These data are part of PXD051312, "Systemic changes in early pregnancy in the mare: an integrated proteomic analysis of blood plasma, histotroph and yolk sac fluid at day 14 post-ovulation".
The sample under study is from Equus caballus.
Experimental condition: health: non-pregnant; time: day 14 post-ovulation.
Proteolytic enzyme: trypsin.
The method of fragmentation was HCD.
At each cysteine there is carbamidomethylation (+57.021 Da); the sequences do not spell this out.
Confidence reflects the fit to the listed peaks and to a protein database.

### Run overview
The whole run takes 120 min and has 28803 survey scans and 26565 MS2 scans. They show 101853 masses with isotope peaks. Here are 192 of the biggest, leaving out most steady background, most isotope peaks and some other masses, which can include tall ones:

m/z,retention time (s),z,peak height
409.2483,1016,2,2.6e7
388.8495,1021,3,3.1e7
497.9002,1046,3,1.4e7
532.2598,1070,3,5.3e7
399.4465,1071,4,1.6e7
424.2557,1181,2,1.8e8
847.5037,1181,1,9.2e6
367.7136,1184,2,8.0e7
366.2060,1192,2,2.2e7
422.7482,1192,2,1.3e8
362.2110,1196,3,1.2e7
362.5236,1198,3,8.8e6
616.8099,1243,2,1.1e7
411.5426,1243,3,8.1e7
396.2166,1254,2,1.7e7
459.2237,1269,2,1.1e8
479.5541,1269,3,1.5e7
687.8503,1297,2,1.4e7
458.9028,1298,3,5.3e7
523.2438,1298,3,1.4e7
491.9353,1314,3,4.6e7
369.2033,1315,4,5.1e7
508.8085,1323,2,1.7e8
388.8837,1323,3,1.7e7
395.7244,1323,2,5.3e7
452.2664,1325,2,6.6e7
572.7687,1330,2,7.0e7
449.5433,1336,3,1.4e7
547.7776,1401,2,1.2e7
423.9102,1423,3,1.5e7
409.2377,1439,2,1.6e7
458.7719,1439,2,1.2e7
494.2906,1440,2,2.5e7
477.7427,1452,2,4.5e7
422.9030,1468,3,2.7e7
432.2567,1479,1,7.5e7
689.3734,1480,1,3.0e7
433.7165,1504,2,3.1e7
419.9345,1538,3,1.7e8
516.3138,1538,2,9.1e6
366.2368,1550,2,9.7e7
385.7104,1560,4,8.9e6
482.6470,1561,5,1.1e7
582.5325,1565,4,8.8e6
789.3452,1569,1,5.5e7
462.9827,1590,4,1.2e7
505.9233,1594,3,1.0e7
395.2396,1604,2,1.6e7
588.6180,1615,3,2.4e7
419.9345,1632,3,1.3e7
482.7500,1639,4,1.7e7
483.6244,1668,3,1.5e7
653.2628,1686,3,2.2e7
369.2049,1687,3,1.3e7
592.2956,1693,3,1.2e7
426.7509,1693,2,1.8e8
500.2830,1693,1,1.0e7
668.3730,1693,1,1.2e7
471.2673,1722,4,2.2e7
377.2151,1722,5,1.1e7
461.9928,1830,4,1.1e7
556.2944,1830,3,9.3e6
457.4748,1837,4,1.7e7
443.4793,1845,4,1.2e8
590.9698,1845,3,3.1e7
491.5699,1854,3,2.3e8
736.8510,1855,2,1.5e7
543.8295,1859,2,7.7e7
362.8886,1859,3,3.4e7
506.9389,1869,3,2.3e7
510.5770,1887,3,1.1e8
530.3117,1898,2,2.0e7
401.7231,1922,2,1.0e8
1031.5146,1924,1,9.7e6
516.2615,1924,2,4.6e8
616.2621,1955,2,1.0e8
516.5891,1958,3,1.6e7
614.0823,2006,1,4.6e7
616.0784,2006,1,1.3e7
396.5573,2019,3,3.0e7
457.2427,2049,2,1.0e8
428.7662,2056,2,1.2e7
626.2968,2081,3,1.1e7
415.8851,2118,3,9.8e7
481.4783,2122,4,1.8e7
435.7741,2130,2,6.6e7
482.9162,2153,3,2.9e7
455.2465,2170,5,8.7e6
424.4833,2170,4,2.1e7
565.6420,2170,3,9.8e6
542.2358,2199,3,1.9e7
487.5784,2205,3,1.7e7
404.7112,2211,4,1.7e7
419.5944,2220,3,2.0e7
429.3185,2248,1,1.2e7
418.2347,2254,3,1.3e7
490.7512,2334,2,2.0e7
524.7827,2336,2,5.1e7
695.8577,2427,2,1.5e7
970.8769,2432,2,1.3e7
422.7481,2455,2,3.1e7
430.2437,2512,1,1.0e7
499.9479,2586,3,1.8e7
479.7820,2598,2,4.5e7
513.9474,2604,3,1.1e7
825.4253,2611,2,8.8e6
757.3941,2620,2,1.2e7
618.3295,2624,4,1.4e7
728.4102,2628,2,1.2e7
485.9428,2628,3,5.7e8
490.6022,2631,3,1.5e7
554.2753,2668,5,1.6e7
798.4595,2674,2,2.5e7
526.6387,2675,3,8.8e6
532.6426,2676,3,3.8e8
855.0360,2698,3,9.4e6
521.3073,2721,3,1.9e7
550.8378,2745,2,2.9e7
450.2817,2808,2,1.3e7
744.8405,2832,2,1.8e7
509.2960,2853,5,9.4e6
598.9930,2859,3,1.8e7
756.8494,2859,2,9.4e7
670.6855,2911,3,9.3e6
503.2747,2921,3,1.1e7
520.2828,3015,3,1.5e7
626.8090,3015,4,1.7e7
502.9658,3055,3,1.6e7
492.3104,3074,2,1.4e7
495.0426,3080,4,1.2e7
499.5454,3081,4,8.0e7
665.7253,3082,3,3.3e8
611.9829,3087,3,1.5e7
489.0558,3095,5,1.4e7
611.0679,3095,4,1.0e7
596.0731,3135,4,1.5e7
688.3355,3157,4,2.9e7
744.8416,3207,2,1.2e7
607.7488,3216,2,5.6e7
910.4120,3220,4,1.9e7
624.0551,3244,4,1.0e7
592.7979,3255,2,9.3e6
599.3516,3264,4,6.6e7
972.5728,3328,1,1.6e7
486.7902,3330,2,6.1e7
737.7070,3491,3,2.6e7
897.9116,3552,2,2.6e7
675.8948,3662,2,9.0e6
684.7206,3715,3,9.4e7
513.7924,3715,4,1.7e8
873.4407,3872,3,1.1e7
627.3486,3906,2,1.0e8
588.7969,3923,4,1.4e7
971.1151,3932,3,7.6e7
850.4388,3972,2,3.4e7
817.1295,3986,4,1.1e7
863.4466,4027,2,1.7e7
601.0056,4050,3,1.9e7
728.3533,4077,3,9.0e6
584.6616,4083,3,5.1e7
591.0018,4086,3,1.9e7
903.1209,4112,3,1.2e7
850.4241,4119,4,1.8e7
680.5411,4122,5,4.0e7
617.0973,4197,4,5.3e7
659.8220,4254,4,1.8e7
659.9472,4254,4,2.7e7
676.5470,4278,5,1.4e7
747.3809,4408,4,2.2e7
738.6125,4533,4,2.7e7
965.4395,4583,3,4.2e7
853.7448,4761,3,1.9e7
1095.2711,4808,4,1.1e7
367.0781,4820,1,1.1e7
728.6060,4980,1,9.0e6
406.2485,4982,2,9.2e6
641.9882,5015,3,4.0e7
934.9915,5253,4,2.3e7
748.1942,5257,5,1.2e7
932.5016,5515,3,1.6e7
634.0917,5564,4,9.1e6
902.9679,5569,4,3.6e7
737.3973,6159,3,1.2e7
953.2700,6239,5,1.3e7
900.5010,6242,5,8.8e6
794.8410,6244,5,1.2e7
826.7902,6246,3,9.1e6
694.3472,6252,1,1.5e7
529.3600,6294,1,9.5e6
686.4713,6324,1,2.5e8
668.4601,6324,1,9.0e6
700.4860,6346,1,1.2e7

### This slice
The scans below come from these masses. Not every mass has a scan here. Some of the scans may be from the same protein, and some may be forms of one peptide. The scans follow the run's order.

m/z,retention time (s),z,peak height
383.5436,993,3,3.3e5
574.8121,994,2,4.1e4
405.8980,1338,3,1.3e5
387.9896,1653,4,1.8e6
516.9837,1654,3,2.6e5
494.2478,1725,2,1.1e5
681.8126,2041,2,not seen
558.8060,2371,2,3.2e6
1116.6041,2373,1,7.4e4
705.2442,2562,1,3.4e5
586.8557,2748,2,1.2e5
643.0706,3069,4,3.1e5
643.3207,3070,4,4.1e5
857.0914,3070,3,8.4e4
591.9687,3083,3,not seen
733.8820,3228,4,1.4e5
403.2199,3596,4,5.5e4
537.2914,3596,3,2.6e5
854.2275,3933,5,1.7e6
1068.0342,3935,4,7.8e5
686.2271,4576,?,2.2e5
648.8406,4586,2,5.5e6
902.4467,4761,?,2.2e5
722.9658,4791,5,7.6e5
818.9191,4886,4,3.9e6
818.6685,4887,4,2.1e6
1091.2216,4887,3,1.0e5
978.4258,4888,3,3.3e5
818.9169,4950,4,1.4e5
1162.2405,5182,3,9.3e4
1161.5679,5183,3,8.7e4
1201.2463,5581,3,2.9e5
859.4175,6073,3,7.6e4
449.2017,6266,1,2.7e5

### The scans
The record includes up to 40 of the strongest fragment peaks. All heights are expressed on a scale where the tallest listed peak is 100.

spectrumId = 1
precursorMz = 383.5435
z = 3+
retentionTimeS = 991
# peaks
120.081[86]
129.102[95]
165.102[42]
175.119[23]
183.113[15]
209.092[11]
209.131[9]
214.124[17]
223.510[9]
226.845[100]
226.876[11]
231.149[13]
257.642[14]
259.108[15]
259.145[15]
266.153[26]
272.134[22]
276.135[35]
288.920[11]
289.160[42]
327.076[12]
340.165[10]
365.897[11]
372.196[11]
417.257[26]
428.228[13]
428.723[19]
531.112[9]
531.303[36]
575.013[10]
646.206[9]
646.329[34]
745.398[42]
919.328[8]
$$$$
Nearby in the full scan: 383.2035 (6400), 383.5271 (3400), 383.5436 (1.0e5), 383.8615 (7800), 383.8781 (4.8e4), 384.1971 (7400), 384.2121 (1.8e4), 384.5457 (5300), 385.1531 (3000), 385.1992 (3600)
Ions assigned: 120.08 immonium F, 175.12 y1, 209.13 y3++, 257.64 y4-NH3++, 259.15 b2-NH3, 266.15 y4++, 272.13 y2-NH3, 276.14 int(FQ), 289.16 y2, 417.26 y3, 428.23 y7-H2O++, 428.72 y7-NH3++, 531.30 y4, 646.33 y5, 745.40 y6
Best match: KFQVDNKNR, probability 99%

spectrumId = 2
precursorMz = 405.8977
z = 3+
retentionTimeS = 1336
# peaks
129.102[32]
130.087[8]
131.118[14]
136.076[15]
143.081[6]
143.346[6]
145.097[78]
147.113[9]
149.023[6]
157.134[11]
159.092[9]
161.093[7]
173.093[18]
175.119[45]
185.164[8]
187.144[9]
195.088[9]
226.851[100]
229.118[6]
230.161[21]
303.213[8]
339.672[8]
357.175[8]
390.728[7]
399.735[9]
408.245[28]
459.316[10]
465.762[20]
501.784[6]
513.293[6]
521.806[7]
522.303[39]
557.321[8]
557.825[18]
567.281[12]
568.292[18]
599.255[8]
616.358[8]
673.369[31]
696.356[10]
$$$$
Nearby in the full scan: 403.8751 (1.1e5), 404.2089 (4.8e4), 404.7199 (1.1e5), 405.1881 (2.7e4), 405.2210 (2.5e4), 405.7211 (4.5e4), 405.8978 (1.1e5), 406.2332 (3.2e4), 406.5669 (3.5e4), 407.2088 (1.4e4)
Ions assigned: 145.10 a2, 173.09 b2, 175.12 y1, 229.12 int(LD), 230.16 y3++, 357.18 int(LDQ), 399.74 y6-NH3++, 408.25 y6++, 459.32 y3, 465.76 y7++, 513.29 y8-H2O++, 522.30 y8++, 557.32 y4-NH3, 557.83 y9++
Best match: TALDQIN[+0.9840]KRR, probability 95%

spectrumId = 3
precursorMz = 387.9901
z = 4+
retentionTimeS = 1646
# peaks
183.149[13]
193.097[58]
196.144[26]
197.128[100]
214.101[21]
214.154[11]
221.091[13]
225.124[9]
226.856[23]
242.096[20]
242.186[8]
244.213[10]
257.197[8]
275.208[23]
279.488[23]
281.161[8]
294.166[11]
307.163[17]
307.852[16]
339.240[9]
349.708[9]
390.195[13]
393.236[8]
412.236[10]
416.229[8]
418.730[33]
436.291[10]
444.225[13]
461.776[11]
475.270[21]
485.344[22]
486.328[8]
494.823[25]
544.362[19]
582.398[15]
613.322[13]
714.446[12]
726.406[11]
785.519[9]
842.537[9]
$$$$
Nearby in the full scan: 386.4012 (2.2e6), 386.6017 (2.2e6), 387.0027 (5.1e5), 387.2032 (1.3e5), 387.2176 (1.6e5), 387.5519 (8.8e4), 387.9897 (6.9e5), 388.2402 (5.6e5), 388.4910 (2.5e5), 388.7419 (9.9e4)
Ions assigned: 214.15 a2, 225.12 b2-NH3, 257.20 y2-H2O, 275.21 y2, 281.16 b3-H2O, 339.24 int(PLK), 393.24 int(VHR), 418.73 b7-H2O++, 436.29 int(PPLK), 444.23 b4-H2O, 475.27 b8-H2O++, 485.34 y4, 494.82 y8++, 544.36 y9++, 582.40 y5
Best match: QIGYVHRLPPLKK, probability 90%

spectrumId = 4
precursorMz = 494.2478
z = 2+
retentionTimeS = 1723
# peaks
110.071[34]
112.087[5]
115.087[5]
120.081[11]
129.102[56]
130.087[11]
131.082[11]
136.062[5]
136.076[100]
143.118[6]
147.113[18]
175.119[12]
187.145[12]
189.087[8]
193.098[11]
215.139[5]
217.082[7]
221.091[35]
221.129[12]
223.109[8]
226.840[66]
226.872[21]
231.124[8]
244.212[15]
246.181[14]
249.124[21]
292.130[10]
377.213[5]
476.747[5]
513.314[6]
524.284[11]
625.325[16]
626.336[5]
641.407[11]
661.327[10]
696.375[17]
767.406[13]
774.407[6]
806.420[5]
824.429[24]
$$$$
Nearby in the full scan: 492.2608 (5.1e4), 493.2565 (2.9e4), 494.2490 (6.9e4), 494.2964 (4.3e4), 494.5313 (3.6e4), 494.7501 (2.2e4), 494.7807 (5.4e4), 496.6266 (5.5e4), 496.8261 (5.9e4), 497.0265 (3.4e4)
Ions assigned: 112.09 immonium R-NH3, 120.08 immonium F, 136.08 immonium Y, 193.10 a2, 221.09 b2, 292.13 b3, 377.21 y3, 524.28 y4, 625.33 y5, 696.38 y6, 767.41 y7, 806.42 y8-H2O, 824.43 y8
Best match: YGAATFTRT, probability 99%

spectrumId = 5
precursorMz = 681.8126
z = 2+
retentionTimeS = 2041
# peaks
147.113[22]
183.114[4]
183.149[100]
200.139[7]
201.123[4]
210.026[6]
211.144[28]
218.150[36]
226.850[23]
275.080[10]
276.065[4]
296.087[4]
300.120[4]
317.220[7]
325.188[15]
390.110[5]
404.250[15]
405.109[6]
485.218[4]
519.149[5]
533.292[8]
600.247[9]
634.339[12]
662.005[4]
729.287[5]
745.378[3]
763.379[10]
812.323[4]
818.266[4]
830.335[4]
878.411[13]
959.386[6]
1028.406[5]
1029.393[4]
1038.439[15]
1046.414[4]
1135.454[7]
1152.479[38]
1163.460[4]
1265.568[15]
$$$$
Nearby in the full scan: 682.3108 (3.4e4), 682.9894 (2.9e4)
Ions assigned: 147.11 y1, 183.15 a2, 200.14 y2-H2O, 201.12 y2-NH3, 211.14 b2, 218.15 y2, 275.08 int(NC), 276.07 int(CD), 317.22 y3, 325.19 b3, 390.11 int(NCD), 404.25 y4, 405.11 int(CDE), 485.22 b4, 519.15 int(NCDE), 533.29 y5, 600.25 b5, 634.34 y6, 729.29 b6, 745.38 y7-H2O, 763.38 y7, 812.32 b7-H2O, 830.34 b7, 878.41 y8, 959.39 b8, 1028.41 b9-H2O, 1029.39 b9-NH3, 1038.44 y9, 1046.41 b9, 1135.45 y10-NH3, 1152.48 y10, 1265.57 y11
Best match: PLNCDETESVAK, probability 99%

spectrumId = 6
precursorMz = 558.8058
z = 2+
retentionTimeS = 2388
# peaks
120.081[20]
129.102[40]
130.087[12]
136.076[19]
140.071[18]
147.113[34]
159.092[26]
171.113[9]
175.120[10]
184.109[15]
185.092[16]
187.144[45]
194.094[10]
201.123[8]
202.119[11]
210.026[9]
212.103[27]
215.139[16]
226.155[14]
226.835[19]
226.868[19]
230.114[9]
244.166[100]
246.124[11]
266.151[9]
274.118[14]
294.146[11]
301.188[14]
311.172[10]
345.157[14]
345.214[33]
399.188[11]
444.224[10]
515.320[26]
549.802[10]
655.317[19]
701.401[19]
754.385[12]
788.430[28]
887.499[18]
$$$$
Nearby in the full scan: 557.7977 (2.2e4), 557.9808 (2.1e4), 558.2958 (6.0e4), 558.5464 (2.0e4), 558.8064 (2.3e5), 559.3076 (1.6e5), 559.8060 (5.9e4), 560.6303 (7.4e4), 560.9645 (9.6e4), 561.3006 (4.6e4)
Ions assigned: 129.10 y1-H2O, 130.09 y1-NH3, 147.11 y1, 159.09 immonium W, 171.11 int(AV), 201.12 int(TV), 202.12 a2, 212.10 b2-H2O, 226.16 y2-H2O, 230.11 b2, 244.17 y2, 246.12 int(SW-CO), 274.12 int(SW), 301.19 a3, 311.17 b3-H2O, 345.16 int(SWA), 345.21 y3, 399.19 b4-NH3, 444.22 int(VSWA), 515.32 y5, 549.80 p-H2O++, 655.32 b6-H2O, 701.40 y6, 754.39 b7-H2O, 788.43 y7, 887.50 y8
Best match: QTVSWAVTPK, probability 99%

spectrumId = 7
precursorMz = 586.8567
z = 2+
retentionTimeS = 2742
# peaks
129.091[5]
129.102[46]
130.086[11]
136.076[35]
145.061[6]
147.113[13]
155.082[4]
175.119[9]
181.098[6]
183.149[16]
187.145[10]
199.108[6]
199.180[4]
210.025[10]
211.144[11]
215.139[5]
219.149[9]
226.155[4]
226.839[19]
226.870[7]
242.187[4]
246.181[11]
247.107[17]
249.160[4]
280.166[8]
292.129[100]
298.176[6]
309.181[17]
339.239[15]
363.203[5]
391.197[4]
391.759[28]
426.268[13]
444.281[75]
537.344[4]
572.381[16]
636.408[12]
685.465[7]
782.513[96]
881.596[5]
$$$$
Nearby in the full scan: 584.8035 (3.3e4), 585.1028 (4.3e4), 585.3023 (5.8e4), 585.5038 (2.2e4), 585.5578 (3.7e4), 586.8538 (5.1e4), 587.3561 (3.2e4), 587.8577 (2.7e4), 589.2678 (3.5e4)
Ions assigned: 129.10 y1-H2O, 130.09 y1-NH3, 145.06 b2, 147.11 y1, 181.10 int(PT-H2O), 183.15 int(PL-CO), 199.11 int(PT), 211.14 int(PL), 226.16 int(KP), 242.19 int(LK), 246.18 y2, 280.17 int(PTV-H2O), 292.13 b3, 298.18 int(PTV), 339.24 int(PLK), 363.20 a4, 391.20 b4, 391.76 y7++, 426.27 y4-H2O, 444.28 y4, 537.34 int(PLKPT), 572.38 y5, 636.41 int(PLKPTV), 685.47 y6, 782.51 y7
Best match: SGFVPLKPTVK, probability 99%

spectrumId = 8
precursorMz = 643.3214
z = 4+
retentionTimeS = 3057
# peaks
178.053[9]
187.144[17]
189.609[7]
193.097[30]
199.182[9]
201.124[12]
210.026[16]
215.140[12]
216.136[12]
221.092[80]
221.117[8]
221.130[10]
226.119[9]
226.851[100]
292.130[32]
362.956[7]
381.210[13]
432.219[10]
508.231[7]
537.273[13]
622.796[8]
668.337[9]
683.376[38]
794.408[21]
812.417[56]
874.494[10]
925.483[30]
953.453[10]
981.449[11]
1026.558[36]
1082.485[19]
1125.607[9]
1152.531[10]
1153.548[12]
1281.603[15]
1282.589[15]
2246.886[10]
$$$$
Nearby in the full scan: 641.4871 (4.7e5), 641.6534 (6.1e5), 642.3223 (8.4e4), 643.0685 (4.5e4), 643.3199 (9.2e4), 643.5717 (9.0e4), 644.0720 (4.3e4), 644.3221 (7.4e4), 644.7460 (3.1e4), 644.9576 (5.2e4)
Ions assigned: 187.14 int(TI-CO), 193.10 a2, 201.12 int(VT), 215.14 int(TI), 216.14 y2-H2O, 221.09 b2, 292.13 b3, 381.21 y3, 622.80 b12++, 683.38 y6, 794.41 y7-H2O, 812.42 y7, 925.48 y8, 1026.56 y9, 1125.61 y10
Best match: YGAATFTRTGMSAEVTIESSKFSK isolated at M+1, probability 90%

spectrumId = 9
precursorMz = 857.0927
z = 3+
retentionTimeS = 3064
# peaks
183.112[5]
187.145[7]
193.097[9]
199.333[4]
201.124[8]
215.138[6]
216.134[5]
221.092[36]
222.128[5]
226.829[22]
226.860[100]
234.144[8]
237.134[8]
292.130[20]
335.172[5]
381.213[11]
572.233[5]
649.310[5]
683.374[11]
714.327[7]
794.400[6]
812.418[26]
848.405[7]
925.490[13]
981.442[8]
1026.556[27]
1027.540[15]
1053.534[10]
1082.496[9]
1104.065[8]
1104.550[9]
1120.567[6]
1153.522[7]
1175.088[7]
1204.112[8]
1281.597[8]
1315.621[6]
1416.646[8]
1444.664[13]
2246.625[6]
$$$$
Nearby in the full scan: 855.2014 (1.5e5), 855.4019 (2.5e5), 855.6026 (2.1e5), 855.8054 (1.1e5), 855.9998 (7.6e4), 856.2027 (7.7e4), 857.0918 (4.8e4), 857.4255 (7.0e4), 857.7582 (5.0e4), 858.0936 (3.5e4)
Ions assigned: 183.11 int(VT-H2O), 187.15 int(TI-CO), 193.10 a2, 201.12 int(VT), 215.14 int(TI), 216.13 y2-H2O, 221.09 b2, 234.14 y2, 292.13 b3, 381.21 y3, 649.31 b13-H2O++, 683.37 y6, 714.33 b14-NH3++, 794.40 y7-H2O, 812.42 y7, 925.49 y8, 1026.56 y9, 1053.53 y19++, 1104.07 y20++, 1175.09 y22++, 1315.62 b13, 1444.66 b14
Best match: YGAATFTRTGMSAEVTIESSKFSK, probability 99%

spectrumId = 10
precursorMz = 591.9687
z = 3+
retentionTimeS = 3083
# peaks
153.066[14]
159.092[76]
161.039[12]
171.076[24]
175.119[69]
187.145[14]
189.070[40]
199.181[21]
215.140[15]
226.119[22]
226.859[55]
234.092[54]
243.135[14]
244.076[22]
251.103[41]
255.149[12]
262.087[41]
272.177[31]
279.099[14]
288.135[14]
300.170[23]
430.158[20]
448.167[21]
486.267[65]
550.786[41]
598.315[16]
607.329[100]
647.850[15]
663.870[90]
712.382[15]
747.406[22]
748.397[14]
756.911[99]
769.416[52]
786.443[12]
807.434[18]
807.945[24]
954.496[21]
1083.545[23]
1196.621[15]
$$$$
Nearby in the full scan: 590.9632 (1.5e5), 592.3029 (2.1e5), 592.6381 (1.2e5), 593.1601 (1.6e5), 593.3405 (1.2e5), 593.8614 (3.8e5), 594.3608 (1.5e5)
Ions assigned: 159.09 immonium W, 175.12 y1, 215.14 int(IE-CO), 226.12 int(QP), 234.09 a2, 243.14 int(IE), 244.08 b2-H2O, 262.09 b2, 272.18 int(WL-CO), 288.14 int(TW), 300.17 int(WL), 430.16 b3-H2O, 448.17 b3, 486.27 y8++, 550.79 y9++, 607.33 y10++, 663.87 y11++, 748.40 y12-NH3++, 756.91 y12++, 769.42 y6-NH3, 786.44 y6, 807.43 y13++, 954.50 y8-NH3, 1083.55 y9-NH3, 1196.62 y10-NH3
Best match: CTWLIEGQPNRIMR, probability 99%

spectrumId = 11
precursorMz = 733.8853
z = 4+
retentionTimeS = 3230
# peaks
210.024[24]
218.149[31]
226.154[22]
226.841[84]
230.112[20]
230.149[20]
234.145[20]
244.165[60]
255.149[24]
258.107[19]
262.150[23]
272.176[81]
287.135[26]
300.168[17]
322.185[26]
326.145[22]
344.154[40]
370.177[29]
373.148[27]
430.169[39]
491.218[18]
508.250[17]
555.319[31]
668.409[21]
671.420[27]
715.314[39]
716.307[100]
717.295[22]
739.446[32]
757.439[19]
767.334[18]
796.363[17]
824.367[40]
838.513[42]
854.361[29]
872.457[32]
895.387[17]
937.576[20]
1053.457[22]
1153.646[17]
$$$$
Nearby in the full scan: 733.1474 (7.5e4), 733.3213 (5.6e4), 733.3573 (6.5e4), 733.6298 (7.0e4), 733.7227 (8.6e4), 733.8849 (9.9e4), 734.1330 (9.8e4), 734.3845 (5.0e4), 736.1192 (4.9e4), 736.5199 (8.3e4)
Ions assigned: 234.15 y2, 272.18 a2, 300.17 b2, 322.19 int(ALH), 555.32 y5, 668.41 y6, 739.45 y7, 838.51 y8, 872.46 y17-NH3++, 937.58 y9, 1153.65 y11
Best match: WITKQQNSQGGFSSTQDTVVALHALSK isolated at M+1, probability 80%; else something else, probability 20%

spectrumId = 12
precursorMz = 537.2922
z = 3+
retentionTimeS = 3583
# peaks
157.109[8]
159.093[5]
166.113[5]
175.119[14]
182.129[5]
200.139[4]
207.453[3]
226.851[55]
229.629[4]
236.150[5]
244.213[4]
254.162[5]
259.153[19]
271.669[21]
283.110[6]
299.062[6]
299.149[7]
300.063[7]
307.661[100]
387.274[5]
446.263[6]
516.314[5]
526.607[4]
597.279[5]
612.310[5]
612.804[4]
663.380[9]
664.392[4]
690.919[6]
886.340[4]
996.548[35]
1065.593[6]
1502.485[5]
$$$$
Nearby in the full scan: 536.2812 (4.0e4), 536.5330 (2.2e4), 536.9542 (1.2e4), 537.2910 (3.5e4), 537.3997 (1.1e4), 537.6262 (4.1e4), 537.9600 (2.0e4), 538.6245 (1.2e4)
Ions assigned: 157.11 b2++, 159.09 immonium W, 175.12 y1, 299.15 b4-NH3++, 307.66 b4++, 387.27 y3, 516.31 y4, 597.28 b4-NH3, 612.31 b9++, 663.38 y5, 996.55 y8
Best match: RRWN[+0.9840]GYLFELVR, probability 90%

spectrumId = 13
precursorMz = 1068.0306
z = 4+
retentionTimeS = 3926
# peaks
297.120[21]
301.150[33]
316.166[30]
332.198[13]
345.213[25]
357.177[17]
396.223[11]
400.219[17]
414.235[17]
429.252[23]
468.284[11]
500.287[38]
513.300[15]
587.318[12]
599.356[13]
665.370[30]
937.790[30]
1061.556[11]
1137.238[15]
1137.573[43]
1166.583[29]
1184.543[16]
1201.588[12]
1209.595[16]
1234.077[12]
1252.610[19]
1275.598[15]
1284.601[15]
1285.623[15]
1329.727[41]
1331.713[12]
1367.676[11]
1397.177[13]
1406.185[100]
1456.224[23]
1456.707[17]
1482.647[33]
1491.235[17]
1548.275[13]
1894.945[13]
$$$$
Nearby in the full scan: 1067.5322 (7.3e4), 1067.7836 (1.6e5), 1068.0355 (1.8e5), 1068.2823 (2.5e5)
Ions assigned: 301.15 int(SVN), 316.17 int(PAF), 332.20 int(AFL), 345.21 y3, 357.18 int(NLE), 400.22 b4, 414.24 int(SVNL), 429.25 int(PAFL), 500.29 int(PAFLA), 513.30 b5, 599.36 int(PAFLAV), 665.37 y12++, 937.79 y26+++, 1137.24 y32+++, 1137.57 y32+++ iso1, 1329.73 y12, 1397.18 y26-H2O++, 1406.19 y26++, 1491.24 y28++
Best match: VSVNLEESPAFLAVPGEKEQGSHCISGN[+0.9840]GRQTVSWAVTPK isolated at M+2, probability 60%; else something else, probability 40%

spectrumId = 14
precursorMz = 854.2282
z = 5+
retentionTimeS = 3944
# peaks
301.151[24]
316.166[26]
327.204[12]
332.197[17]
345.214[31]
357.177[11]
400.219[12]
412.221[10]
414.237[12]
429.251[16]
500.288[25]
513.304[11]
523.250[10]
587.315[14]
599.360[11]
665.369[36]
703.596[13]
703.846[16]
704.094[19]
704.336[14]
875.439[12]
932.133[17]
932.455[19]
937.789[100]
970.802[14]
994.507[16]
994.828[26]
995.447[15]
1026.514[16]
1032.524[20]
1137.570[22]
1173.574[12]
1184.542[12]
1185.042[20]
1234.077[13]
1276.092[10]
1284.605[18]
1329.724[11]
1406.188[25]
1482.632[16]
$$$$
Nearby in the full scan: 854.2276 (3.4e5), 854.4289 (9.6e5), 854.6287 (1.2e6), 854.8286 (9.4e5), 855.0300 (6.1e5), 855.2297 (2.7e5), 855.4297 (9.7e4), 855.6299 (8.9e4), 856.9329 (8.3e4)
Ions assigned: 301.15 int(SVN), 316.17 int(PAF), 327.20 y3-H2O, 332.20 int(AFL), 345.21 y3, 357.18 int(NLE), 400.22 b4, 412.22 int(PGEK), 414.24 int(SVNL), 429.25 int(PAFL), 500.29 int(PAFLA), 513.30 b5, 599.36 int(PAFLAV), 665.37 y12++, 937.79 y26+++, 970.80 y27+++, 994.51 y28+++, 1026.51 b10, 1173.57 b11, 1329.72 y12, 1406.19 y26++
Best match: VSVNLEESPAFLAVPGEKEQGSHCISGN[+0.9840]GRQTVSWAVTPK, probability 55%; else something else, probability 45%

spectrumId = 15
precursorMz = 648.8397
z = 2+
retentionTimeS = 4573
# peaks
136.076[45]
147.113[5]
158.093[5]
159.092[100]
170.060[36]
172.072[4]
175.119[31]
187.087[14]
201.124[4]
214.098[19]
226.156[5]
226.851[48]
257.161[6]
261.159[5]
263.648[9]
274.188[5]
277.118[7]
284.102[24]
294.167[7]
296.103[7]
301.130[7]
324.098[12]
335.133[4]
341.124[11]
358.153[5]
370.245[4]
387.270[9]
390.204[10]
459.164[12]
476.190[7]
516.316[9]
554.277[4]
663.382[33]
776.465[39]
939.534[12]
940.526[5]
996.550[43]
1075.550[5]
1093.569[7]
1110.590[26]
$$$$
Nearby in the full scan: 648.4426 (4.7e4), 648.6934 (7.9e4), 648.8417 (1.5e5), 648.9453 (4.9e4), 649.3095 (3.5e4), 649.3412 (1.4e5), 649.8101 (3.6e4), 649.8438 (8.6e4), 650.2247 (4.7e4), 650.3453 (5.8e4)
Relative to scan 12, the neutral mass is about 313.19 Da lighter. Recurring here: that scan's y1, y3, y4, y5 and y8.
Ions assigned: 136.08 immonium Y, 158.09 y1-NH3, 159.09 immonium W, 172.07 int(NG), 175.12 y1, 257.16 y2-NH3, 261.16 int(LF), 274.19 y2, 277.12 int(FE), 284.10 b2-NH3, 301.13 b2, 335.13 int(NGY), 341.12 b3-NH3, 358.15 b3, 370.25 y3-NH3, 387.27 y3, 390.20 int(LFE), 516.32 y4, 663.38 y5, 776.47 y6, 939.53 y7, 996.55 y8, 1093.57 y9-NH3, 1110.59 y9
Best match: WNGYLFELVR, probability 99%

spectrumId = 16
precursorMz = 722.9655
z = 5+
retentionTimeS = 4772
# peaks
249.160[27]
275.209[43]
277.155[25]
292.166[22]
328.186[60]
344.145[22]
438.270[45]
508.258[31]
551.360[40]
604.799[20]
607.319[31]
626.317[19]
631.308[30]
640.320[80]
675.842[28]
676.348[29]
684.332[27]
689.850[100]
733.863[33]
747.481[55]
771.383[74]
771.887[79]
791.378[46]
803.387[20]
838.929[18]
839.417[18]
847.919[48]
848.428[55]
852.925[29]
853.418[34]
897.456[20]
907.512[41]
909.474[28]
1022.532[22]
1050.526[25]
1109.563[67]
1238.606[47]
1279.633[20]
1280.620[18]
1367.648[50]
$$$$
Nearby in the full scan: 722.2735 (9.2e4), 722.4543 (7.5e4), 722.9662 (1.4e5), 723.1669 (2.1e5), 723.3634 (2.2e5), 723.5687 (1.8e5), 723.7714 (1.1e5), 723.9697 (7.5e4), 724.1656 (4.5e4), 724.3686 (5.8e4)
Ions assigned: 249.16 int(YL-CO), 275.21 y2, 277.16 int(YL), 292.17 int(YK), 328.19 int(VLD), 344.15 int(DVE), 438.27 y3, 508.26 b5, 551.36 y4, 604.80 b12++, 607.32 b6, 631.31 b13-H2O++, 640.32 b13++, 684.33 y11++, 689.85 b14++, 733.86 y12++, 747.48 y6, 771.38 b15++, 771.89 b15++ iso1, 791.38 y13++, 838.93 y14-H2O++, 839.42 y14-NH3++, 847.92 y14++, 852.93 b16++, 897.46 y15++, 907.51 y7, 909.47 b17++, 1022.53 y8, 1050.53 b10, 1109.56 y9, 1238.61 y10, 1279.63 b13, 1367.65 y11
Best match: IADAHVDKAESAAVYYLVLDVEESDCPVLYKK, probability 99%

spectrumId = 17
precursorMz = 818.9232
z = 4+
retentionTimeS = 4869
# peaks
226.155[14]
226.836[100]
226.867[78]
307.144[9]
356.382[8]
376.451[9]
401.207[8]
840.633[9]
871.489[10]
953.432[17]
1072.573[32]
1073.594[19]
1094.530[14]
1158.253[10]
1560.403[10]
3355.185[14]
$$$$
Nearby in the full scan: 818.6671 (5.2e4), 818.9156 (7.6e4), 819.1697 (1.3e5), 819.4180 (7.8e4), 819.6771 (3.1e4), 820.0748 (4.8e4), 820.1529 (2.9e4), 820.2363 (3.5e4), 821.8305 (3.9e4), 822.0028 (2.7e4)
Ions assigned: 307.14 y2, 871.49 y16++, 953.43 b8, 1072.57 y9
Best match: VFGFCRADLSYDVGVSALEIPKDIVVNCK isolated at M+1, probability 60%; else something else, probability 40%

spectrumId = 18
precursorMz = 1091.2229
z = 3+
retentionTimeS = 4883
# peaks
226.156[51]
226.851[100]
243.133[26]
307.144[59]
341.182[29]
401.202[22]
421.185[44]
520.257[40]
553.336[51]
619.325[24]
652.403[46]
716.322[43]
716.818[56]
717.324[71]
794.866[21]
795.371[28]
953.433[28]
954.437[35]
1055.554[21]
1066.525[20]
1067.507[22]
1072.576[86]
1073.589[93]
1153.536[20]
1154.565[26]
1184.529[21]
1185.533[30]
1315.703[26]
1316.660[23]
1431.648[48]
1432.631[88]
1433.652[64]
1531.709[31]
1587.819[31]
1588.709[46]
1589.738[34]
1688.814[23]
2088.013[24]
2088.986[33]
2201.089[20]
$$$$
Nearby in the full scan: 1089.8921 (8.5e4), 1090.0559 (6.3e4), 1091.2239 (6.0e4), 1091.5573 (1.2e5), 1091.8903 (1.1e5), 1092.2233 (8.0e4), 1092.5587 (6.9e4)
Ions assigned: 307.14 y2, 341.18 int(PKD), 401.20 int(SALE), 421.19 y3, 520.26 y4, 553.34 int(PKDIV), 619.33 y5, 652.40 int(PKDIVV), 716.32 b12++, 716.82 b12++ iso1, 717.32 b12++ iso2, 953.43 b8, 1055.55 y9-NH3, 1066.53 b9, 1072.58 y9, 1153.54 b10, 1431.65 b12
Best match: VFGFCRADLSYDVGVSALEIPKDIVVNCK, probability 90%

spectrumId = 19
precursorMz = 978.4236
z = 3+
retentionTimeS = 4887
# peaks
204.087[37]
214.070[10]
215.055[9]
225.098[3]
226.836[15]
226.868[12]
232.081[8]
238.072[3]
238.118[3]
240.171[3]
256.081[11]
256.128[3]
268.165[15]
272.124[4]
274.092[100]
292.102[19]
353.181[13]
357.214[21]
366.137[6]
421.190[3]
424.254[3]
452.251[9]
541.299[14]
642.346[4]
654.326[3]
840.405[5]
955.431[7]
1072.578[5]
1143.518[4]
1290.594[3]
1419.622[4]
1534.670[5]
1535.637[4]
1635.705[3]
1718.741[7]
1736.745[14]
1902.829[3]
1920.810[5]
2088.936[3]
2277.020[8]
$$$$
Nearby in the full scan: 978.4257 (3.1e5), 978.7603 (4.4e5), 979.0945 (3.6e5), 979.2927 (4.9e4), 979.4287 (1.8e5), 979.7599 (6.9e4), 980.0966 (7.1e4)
Ions assigned: 204.09 HexNAc oxonium, 238.12 int(SPA-H2O), 256.13 int(SPA), 268.17 int(PAV), 274.09 NeuAc-H2O oxonium, 292.10 NeuAc oxonium, 353.18 int(PSPA), 357.21 y4, 366.14 HexHexNAc oxonium, 421.19 int(SFW), 452.25 int(PSPAV), 541.30 y6, 642.35 y7, 654.33 b6, 840.41 b7, 955.43 b8, 1143.52 b10, 1290.59 b11, 1419.62 b12, 1635.71 b14, 1718.74 b15-H2O, 1736.75 b15, 1902.83 b17-H2O, 2088.94 b19, 2277.02 Y0
Best match: GKFSSFWDSTFEDTTPSPAVA and O-linked sugar of composition HexNAc1Hex1NeuAc1 (+656.228 Da), position not fixed by the fragments, probability 90%

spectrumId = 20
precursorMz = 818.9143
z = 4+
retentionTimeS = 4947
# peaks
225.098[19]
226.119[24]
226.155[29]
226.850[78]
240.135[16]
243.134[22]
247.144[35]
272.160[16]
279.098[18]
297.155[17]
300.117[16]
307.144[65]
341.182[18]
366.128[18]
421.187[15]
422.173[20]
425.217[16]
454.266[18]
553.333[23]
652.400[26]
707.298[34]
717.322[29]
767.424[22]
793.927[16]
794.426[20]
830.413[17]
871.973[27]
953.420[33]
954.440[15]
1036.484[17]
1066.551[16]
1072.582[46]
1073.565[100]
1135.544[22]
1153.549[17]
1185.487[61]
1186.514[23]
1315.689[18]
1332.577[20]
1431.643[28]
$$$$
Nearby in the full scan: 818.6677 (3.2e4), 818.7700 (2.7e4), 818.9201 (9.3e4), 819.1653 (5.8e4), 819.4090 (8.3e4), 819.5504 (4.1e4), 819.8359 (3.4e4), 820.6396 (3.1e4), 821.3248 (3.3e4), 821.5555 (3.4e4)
Against scan 18, the neutral mass is about 0.98 Da heavier. Shared peaks include scan 18's b8, b10, b12 and y2. Moved by the same mass: that scan's y3 to 422.17, y9 to 1073.57.
Ions assigned: 247.14 b2, 272.16 int(SAL), 307.14 y2, 341.18 int(PKD), 366.13 int(SYD), 422.17 y3, 454.27 int(IPKD), 553.33 int(PKDIV), 652.40 int(PKDIVV), 793.93 y14++, 794.43 y14++ iso1, 830.41 y7-H2O, 871.97 y16++, 953.42 b8, 1073.57 y9, 1135.54 b10-H2O, 1153.55 b10, 1315.69 y11, 1431.64 b12
Best match: VFGFCRADLSYDVGVSALEIPKDIVVN[+0.9840]CK, probability 85%; else something else, probability 15%

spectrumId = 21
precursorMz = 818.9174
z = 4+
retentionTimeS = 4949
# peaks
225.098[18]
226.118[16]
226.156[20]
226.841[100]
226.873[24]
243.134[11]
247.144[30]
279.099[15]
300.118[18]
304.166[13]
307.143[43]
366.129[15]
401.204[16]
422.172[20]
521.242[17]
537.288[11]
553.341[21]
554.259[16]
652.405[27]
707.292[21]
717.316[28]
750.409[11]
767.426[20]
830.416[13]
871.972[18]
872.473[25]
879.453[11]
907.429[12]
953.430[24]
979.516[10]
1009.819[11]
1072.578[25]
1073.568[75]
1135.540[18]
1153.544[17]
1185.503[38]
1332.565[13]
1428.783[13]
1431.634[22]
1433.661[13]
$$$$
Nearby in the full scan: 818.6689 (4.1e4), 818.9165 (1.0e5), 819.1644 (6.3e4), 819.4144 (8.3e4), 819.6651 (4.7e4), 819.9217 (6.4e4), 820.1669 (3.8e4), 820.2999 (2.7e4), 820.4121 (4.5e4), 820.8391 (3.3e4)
Same precursor as scan 20 and at about the same time. Shared peaks include scan 20's b2, b8, b10, b12, y2, y3, y9 and y16++.
Ions assigned: 247.14 b2, 304.17 b3, 307.14 y2, 366.13 int(SYD), 401.20 int(SALE), 422.17 y3, 521.24 y4, 537.29 y9++, 652.41 int(PKDIVV), 750.41 y13++, 830.42 y7-H2O, 871.97 y16++, 872.47 y16++ iso1, 953.43 b8, 1073.57 y9, 1135.54 b10-H2O, 1153.54 b10, 1428.78 y12, 1431.63 b12
Best match: VFGFCRADLSYDVGVSALEIPKDIVVN[+0.9840]CK, probability 90%

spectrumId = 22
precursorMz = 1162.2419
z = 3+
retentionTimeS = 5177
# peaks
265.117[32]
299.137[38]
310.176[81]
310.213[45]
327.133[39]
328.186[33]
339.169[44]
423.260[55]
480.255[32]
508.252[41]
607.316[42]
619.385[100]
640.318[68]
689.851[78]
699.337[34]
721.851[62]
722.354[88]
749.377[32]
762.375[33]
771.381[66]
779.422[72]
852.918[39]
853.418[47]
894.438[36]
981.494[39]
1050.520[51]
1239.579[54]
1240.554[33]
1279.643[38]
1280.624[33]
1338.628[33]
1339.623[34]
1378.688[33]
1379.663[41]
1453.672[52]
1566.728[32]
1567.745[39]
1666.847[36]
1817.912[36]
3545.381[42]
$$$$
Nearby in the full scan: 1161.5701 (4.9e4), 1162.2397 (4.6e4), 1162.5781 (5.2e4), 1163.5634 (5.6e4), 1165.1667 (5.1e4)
Ions assigned: 299.14 int(YY-CO), 310.18 y2, 310.21 int(PVL), 327.13 int(YY), 328.19 int(VLD), 423.26 y3, 480.26 a5, 508.25 b5, 607.32 b6, 619.39 y5, 640.32 b13++, 689.85 b14++, 722.35 b7, 762.38 y6-NH3, 771.38 b15++, 779.42 y6, 852.92 b16++, 853.42 b16++ iso1, 894.44 y7, 1050.52 b10, 1239.58 y10, 1279.64 b13, 1338.63 y11, 1339.62 y11 iso1, 1378.69 b14, 1453.67 y12, 1566.73 y13, 1567.75 y13 iso1, 1817.91 b17
Best match: IADAHVDKAESAAVYYLVLDVEESDCPVLYK isolated at M+2, probability 99%

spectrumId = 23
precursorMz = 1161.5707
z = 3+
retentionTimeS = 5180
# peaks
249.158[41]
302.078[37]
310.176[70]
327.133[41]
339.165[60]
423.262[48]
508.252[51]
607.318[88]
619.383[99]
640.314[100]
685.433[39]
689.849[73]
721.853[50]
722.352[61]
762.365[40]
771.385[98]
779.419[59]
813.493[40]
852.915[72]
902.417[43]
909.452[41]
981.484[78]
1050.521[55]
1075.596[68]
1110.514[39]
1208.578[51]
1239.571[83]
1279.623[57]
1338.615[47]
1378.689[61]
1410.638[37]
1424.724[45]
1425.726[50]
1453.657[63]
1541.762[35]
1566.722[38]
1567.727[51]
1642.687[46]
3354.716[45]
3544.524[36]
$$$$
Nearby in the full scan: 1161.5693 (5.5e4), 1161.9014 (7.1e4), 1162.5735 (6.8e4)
Against scan 16, this peptide measures about 128.10 Da lighter. Shared peaks include that scan's b5, b6, b10, b13, b13++, b14++, b15++ and b16++. Shifted by that mass: scan 16's y3 to 310.18 (y2 here), y4 to 423.26 (y3 here), y6 to 619.38 (y5 here), y7 to 779.42 (y6 here), y9 to 981.48 (y8 here).
Ions assigned: 310.18 y2, 327.13 int(YY), 423.26 y3, 508.25 b5, 607.32 b6, 619.38 y5, 640.31 b13++, 689.85 b14++, 722.35 b7, 762.37 b15-H2O++, 771.39 b15++, 779.42 y6, 852.92 b16++, 909.45 b17++, 981.48 y8, 1050.52 b10, 1110.51 y9, 1208.58 b12, 1239.57 y10, 1279.62 b13, 1338.62 y11, 1378.69 b14, 1453.66 y12, 1541.76 b15, 1566.72 y13, 1567.73 y13 iso1
Best match: IADAHVDKAESAAVYYLVLDVEESDCPVLYK, probability 99%

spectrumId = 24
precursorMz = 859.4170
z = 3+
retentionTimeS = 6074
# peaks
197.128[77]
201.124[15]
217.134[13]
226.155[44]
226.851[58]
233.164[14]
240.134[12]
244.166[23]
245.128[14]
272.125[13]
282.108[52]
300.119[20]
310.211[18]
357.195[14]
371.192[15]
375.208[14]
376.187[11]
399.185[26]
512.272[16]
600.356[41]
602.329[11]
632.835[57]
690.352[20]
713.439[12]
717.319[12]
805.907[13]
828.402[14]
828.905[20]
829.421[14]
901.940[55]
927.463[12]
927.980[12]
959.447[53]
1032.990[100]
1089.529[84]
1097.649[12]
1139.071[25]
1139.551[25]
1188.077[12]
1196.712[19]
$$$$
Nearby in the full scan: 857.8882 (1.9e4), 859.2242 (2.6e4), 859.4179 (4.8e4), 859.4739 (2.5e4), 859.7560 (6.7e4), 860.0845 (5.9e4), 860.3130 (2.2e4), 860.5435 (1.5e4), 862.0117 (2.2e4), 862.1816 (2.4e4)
Ions assigned: 197.13 int(PV), 272.13 a3, 282.11 b3-H2O, 300.12 b3, 310.21 int(PVL), 371.19 a4, 376.19 int(LFD), 399.19 b4, 512.27 b5, 602.33 y5, 632.84 y10++, 690.35 y11++, 828.40 y13++, 828.91 y13++ iso1, 901.94 y14++, 959.45 y15++, 1032.99 y16++, 1089.53 y17++, 1139.07 y18++
Best match: DSPVLFDFFEDTELYRQLADR, probability 90%

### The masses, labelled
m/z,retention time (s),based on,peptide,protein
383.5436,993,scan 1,KFQVDNKNR,A2M
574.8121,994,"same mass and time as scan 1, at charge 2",KFQVDNKNR,A2M
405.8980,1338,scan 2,TALDQIN[+0.9840]KRR,hrg
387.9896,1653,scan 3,QIGYVHRLPPLKK,hrg
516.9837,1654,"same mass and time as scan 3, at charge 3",QIGYVHRLPPLKK,hrg
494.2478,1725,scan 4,YGAATFTRT,A2M
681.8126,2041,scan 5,PLNCDETESVAK,hrg
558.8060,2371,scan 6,QTVSWAVTPK,A2M
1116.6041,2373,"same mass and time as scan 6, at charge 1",QTVSWAVTPK,A2M
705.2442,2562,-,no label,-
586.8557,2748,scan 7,SGFVPLKPTVK,A2M
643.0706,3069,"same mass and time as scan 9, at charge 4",YGAATFTRTGMSAEVTIESSKFSK,A2M
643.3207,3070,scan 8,YGAATFTRTGMSAEVTIESSKFSK isolated at M+1,A2M
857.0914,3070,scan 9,YGAATFTRTGMSAEVTIESSKFSK,A2M
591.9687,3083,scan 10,CTWLIEGQPNRIMR,ATRN
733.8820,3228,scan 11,WITKQQNSQGGFSSTQDTVVALHALSK isolated at M+1 (uncertain),"A2M, if the peptide is right"
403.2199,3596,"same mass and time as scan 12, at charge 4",RRWN[+0.9840]GYLFELVR,hrg
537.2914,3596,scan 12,RRWN[+0.9840]GYLFELVR,hrg
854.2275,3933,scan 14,VSVNLEESPAFLAVPGEKEQGSHCISGN[+0.9840]GRQTVSWAVTPK (uncertain),"A2M, if the peptide is right"
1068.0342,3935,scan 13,VSVNLEESPAFLAVPGEKEQGSHCISGN[+0.9840]GRQTVSWAVTPK isolated at M+2 (uncertain),"A2M, if the peptide is right"
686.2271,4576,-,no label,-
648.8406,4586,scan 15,WNGYLFELVR,hrg
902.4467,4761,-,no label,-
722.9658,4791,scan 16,IADAHVDKAESAAVYYLVLDVEESDCPVLYKK,hrg
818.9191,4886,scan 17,VFGFCRADLSYDVGVSALEIPKDIVVNCK isolated at M+1 (uncertain),"hrg, if the peptide is right"
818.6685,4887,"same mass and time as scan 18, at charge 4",VFGFCRADLSYDVGVSALEIPKDIVVNCK,hrg
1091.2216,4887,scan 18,VFGFCRADLSYDVGVSALEIPKDIVVNCK,hrg
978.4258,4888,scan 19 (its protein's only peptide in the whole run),GKFSSFWDSTFEDTTPSPAVA with O-linked sugar of composition HexNAc1Hex1NeuAc1 (+656.228 Da); the site is not settled,APOC3 (rests on one peptide)
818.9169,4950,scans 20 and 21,VFGFCRADLSYDVGVSALEIPKDIVVN[+0.9840]CK,hrg
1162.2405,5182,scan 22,IADAHVDKAESAAVYYLVLDVEESDCPVLYK isolated at M+2,hrg
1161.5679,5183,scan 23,IADAHVDKAESAAVYYLVLDVEESDCPVLYK,hrg
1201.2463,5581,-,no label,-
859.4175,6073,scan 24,DSPVLFDFFEDTELYRQLADR,hrg
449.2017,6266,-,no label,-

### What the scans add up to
- Scans 1, 4, 6, 7, 8 and 9: 5 peptides of Alpha-2-macroglobulin (A2M, F6RI47). These scans cover residues 857-866, 1267-1299 and 1389-1399 of its 1476 residues. Scans 11, 13 and 14 may belong here too.
- Scans 2, 3, 5, 12, 15, 16, 18, 20, 21, 22, 23 and 24: 9 peptides of Histidine-rich glycoprotein (hrg, A0A915VF08). These scans cover residues 24-87, 143-163, 217-245 and 438-450 of its 509 residues. Scan 17 may belong here too.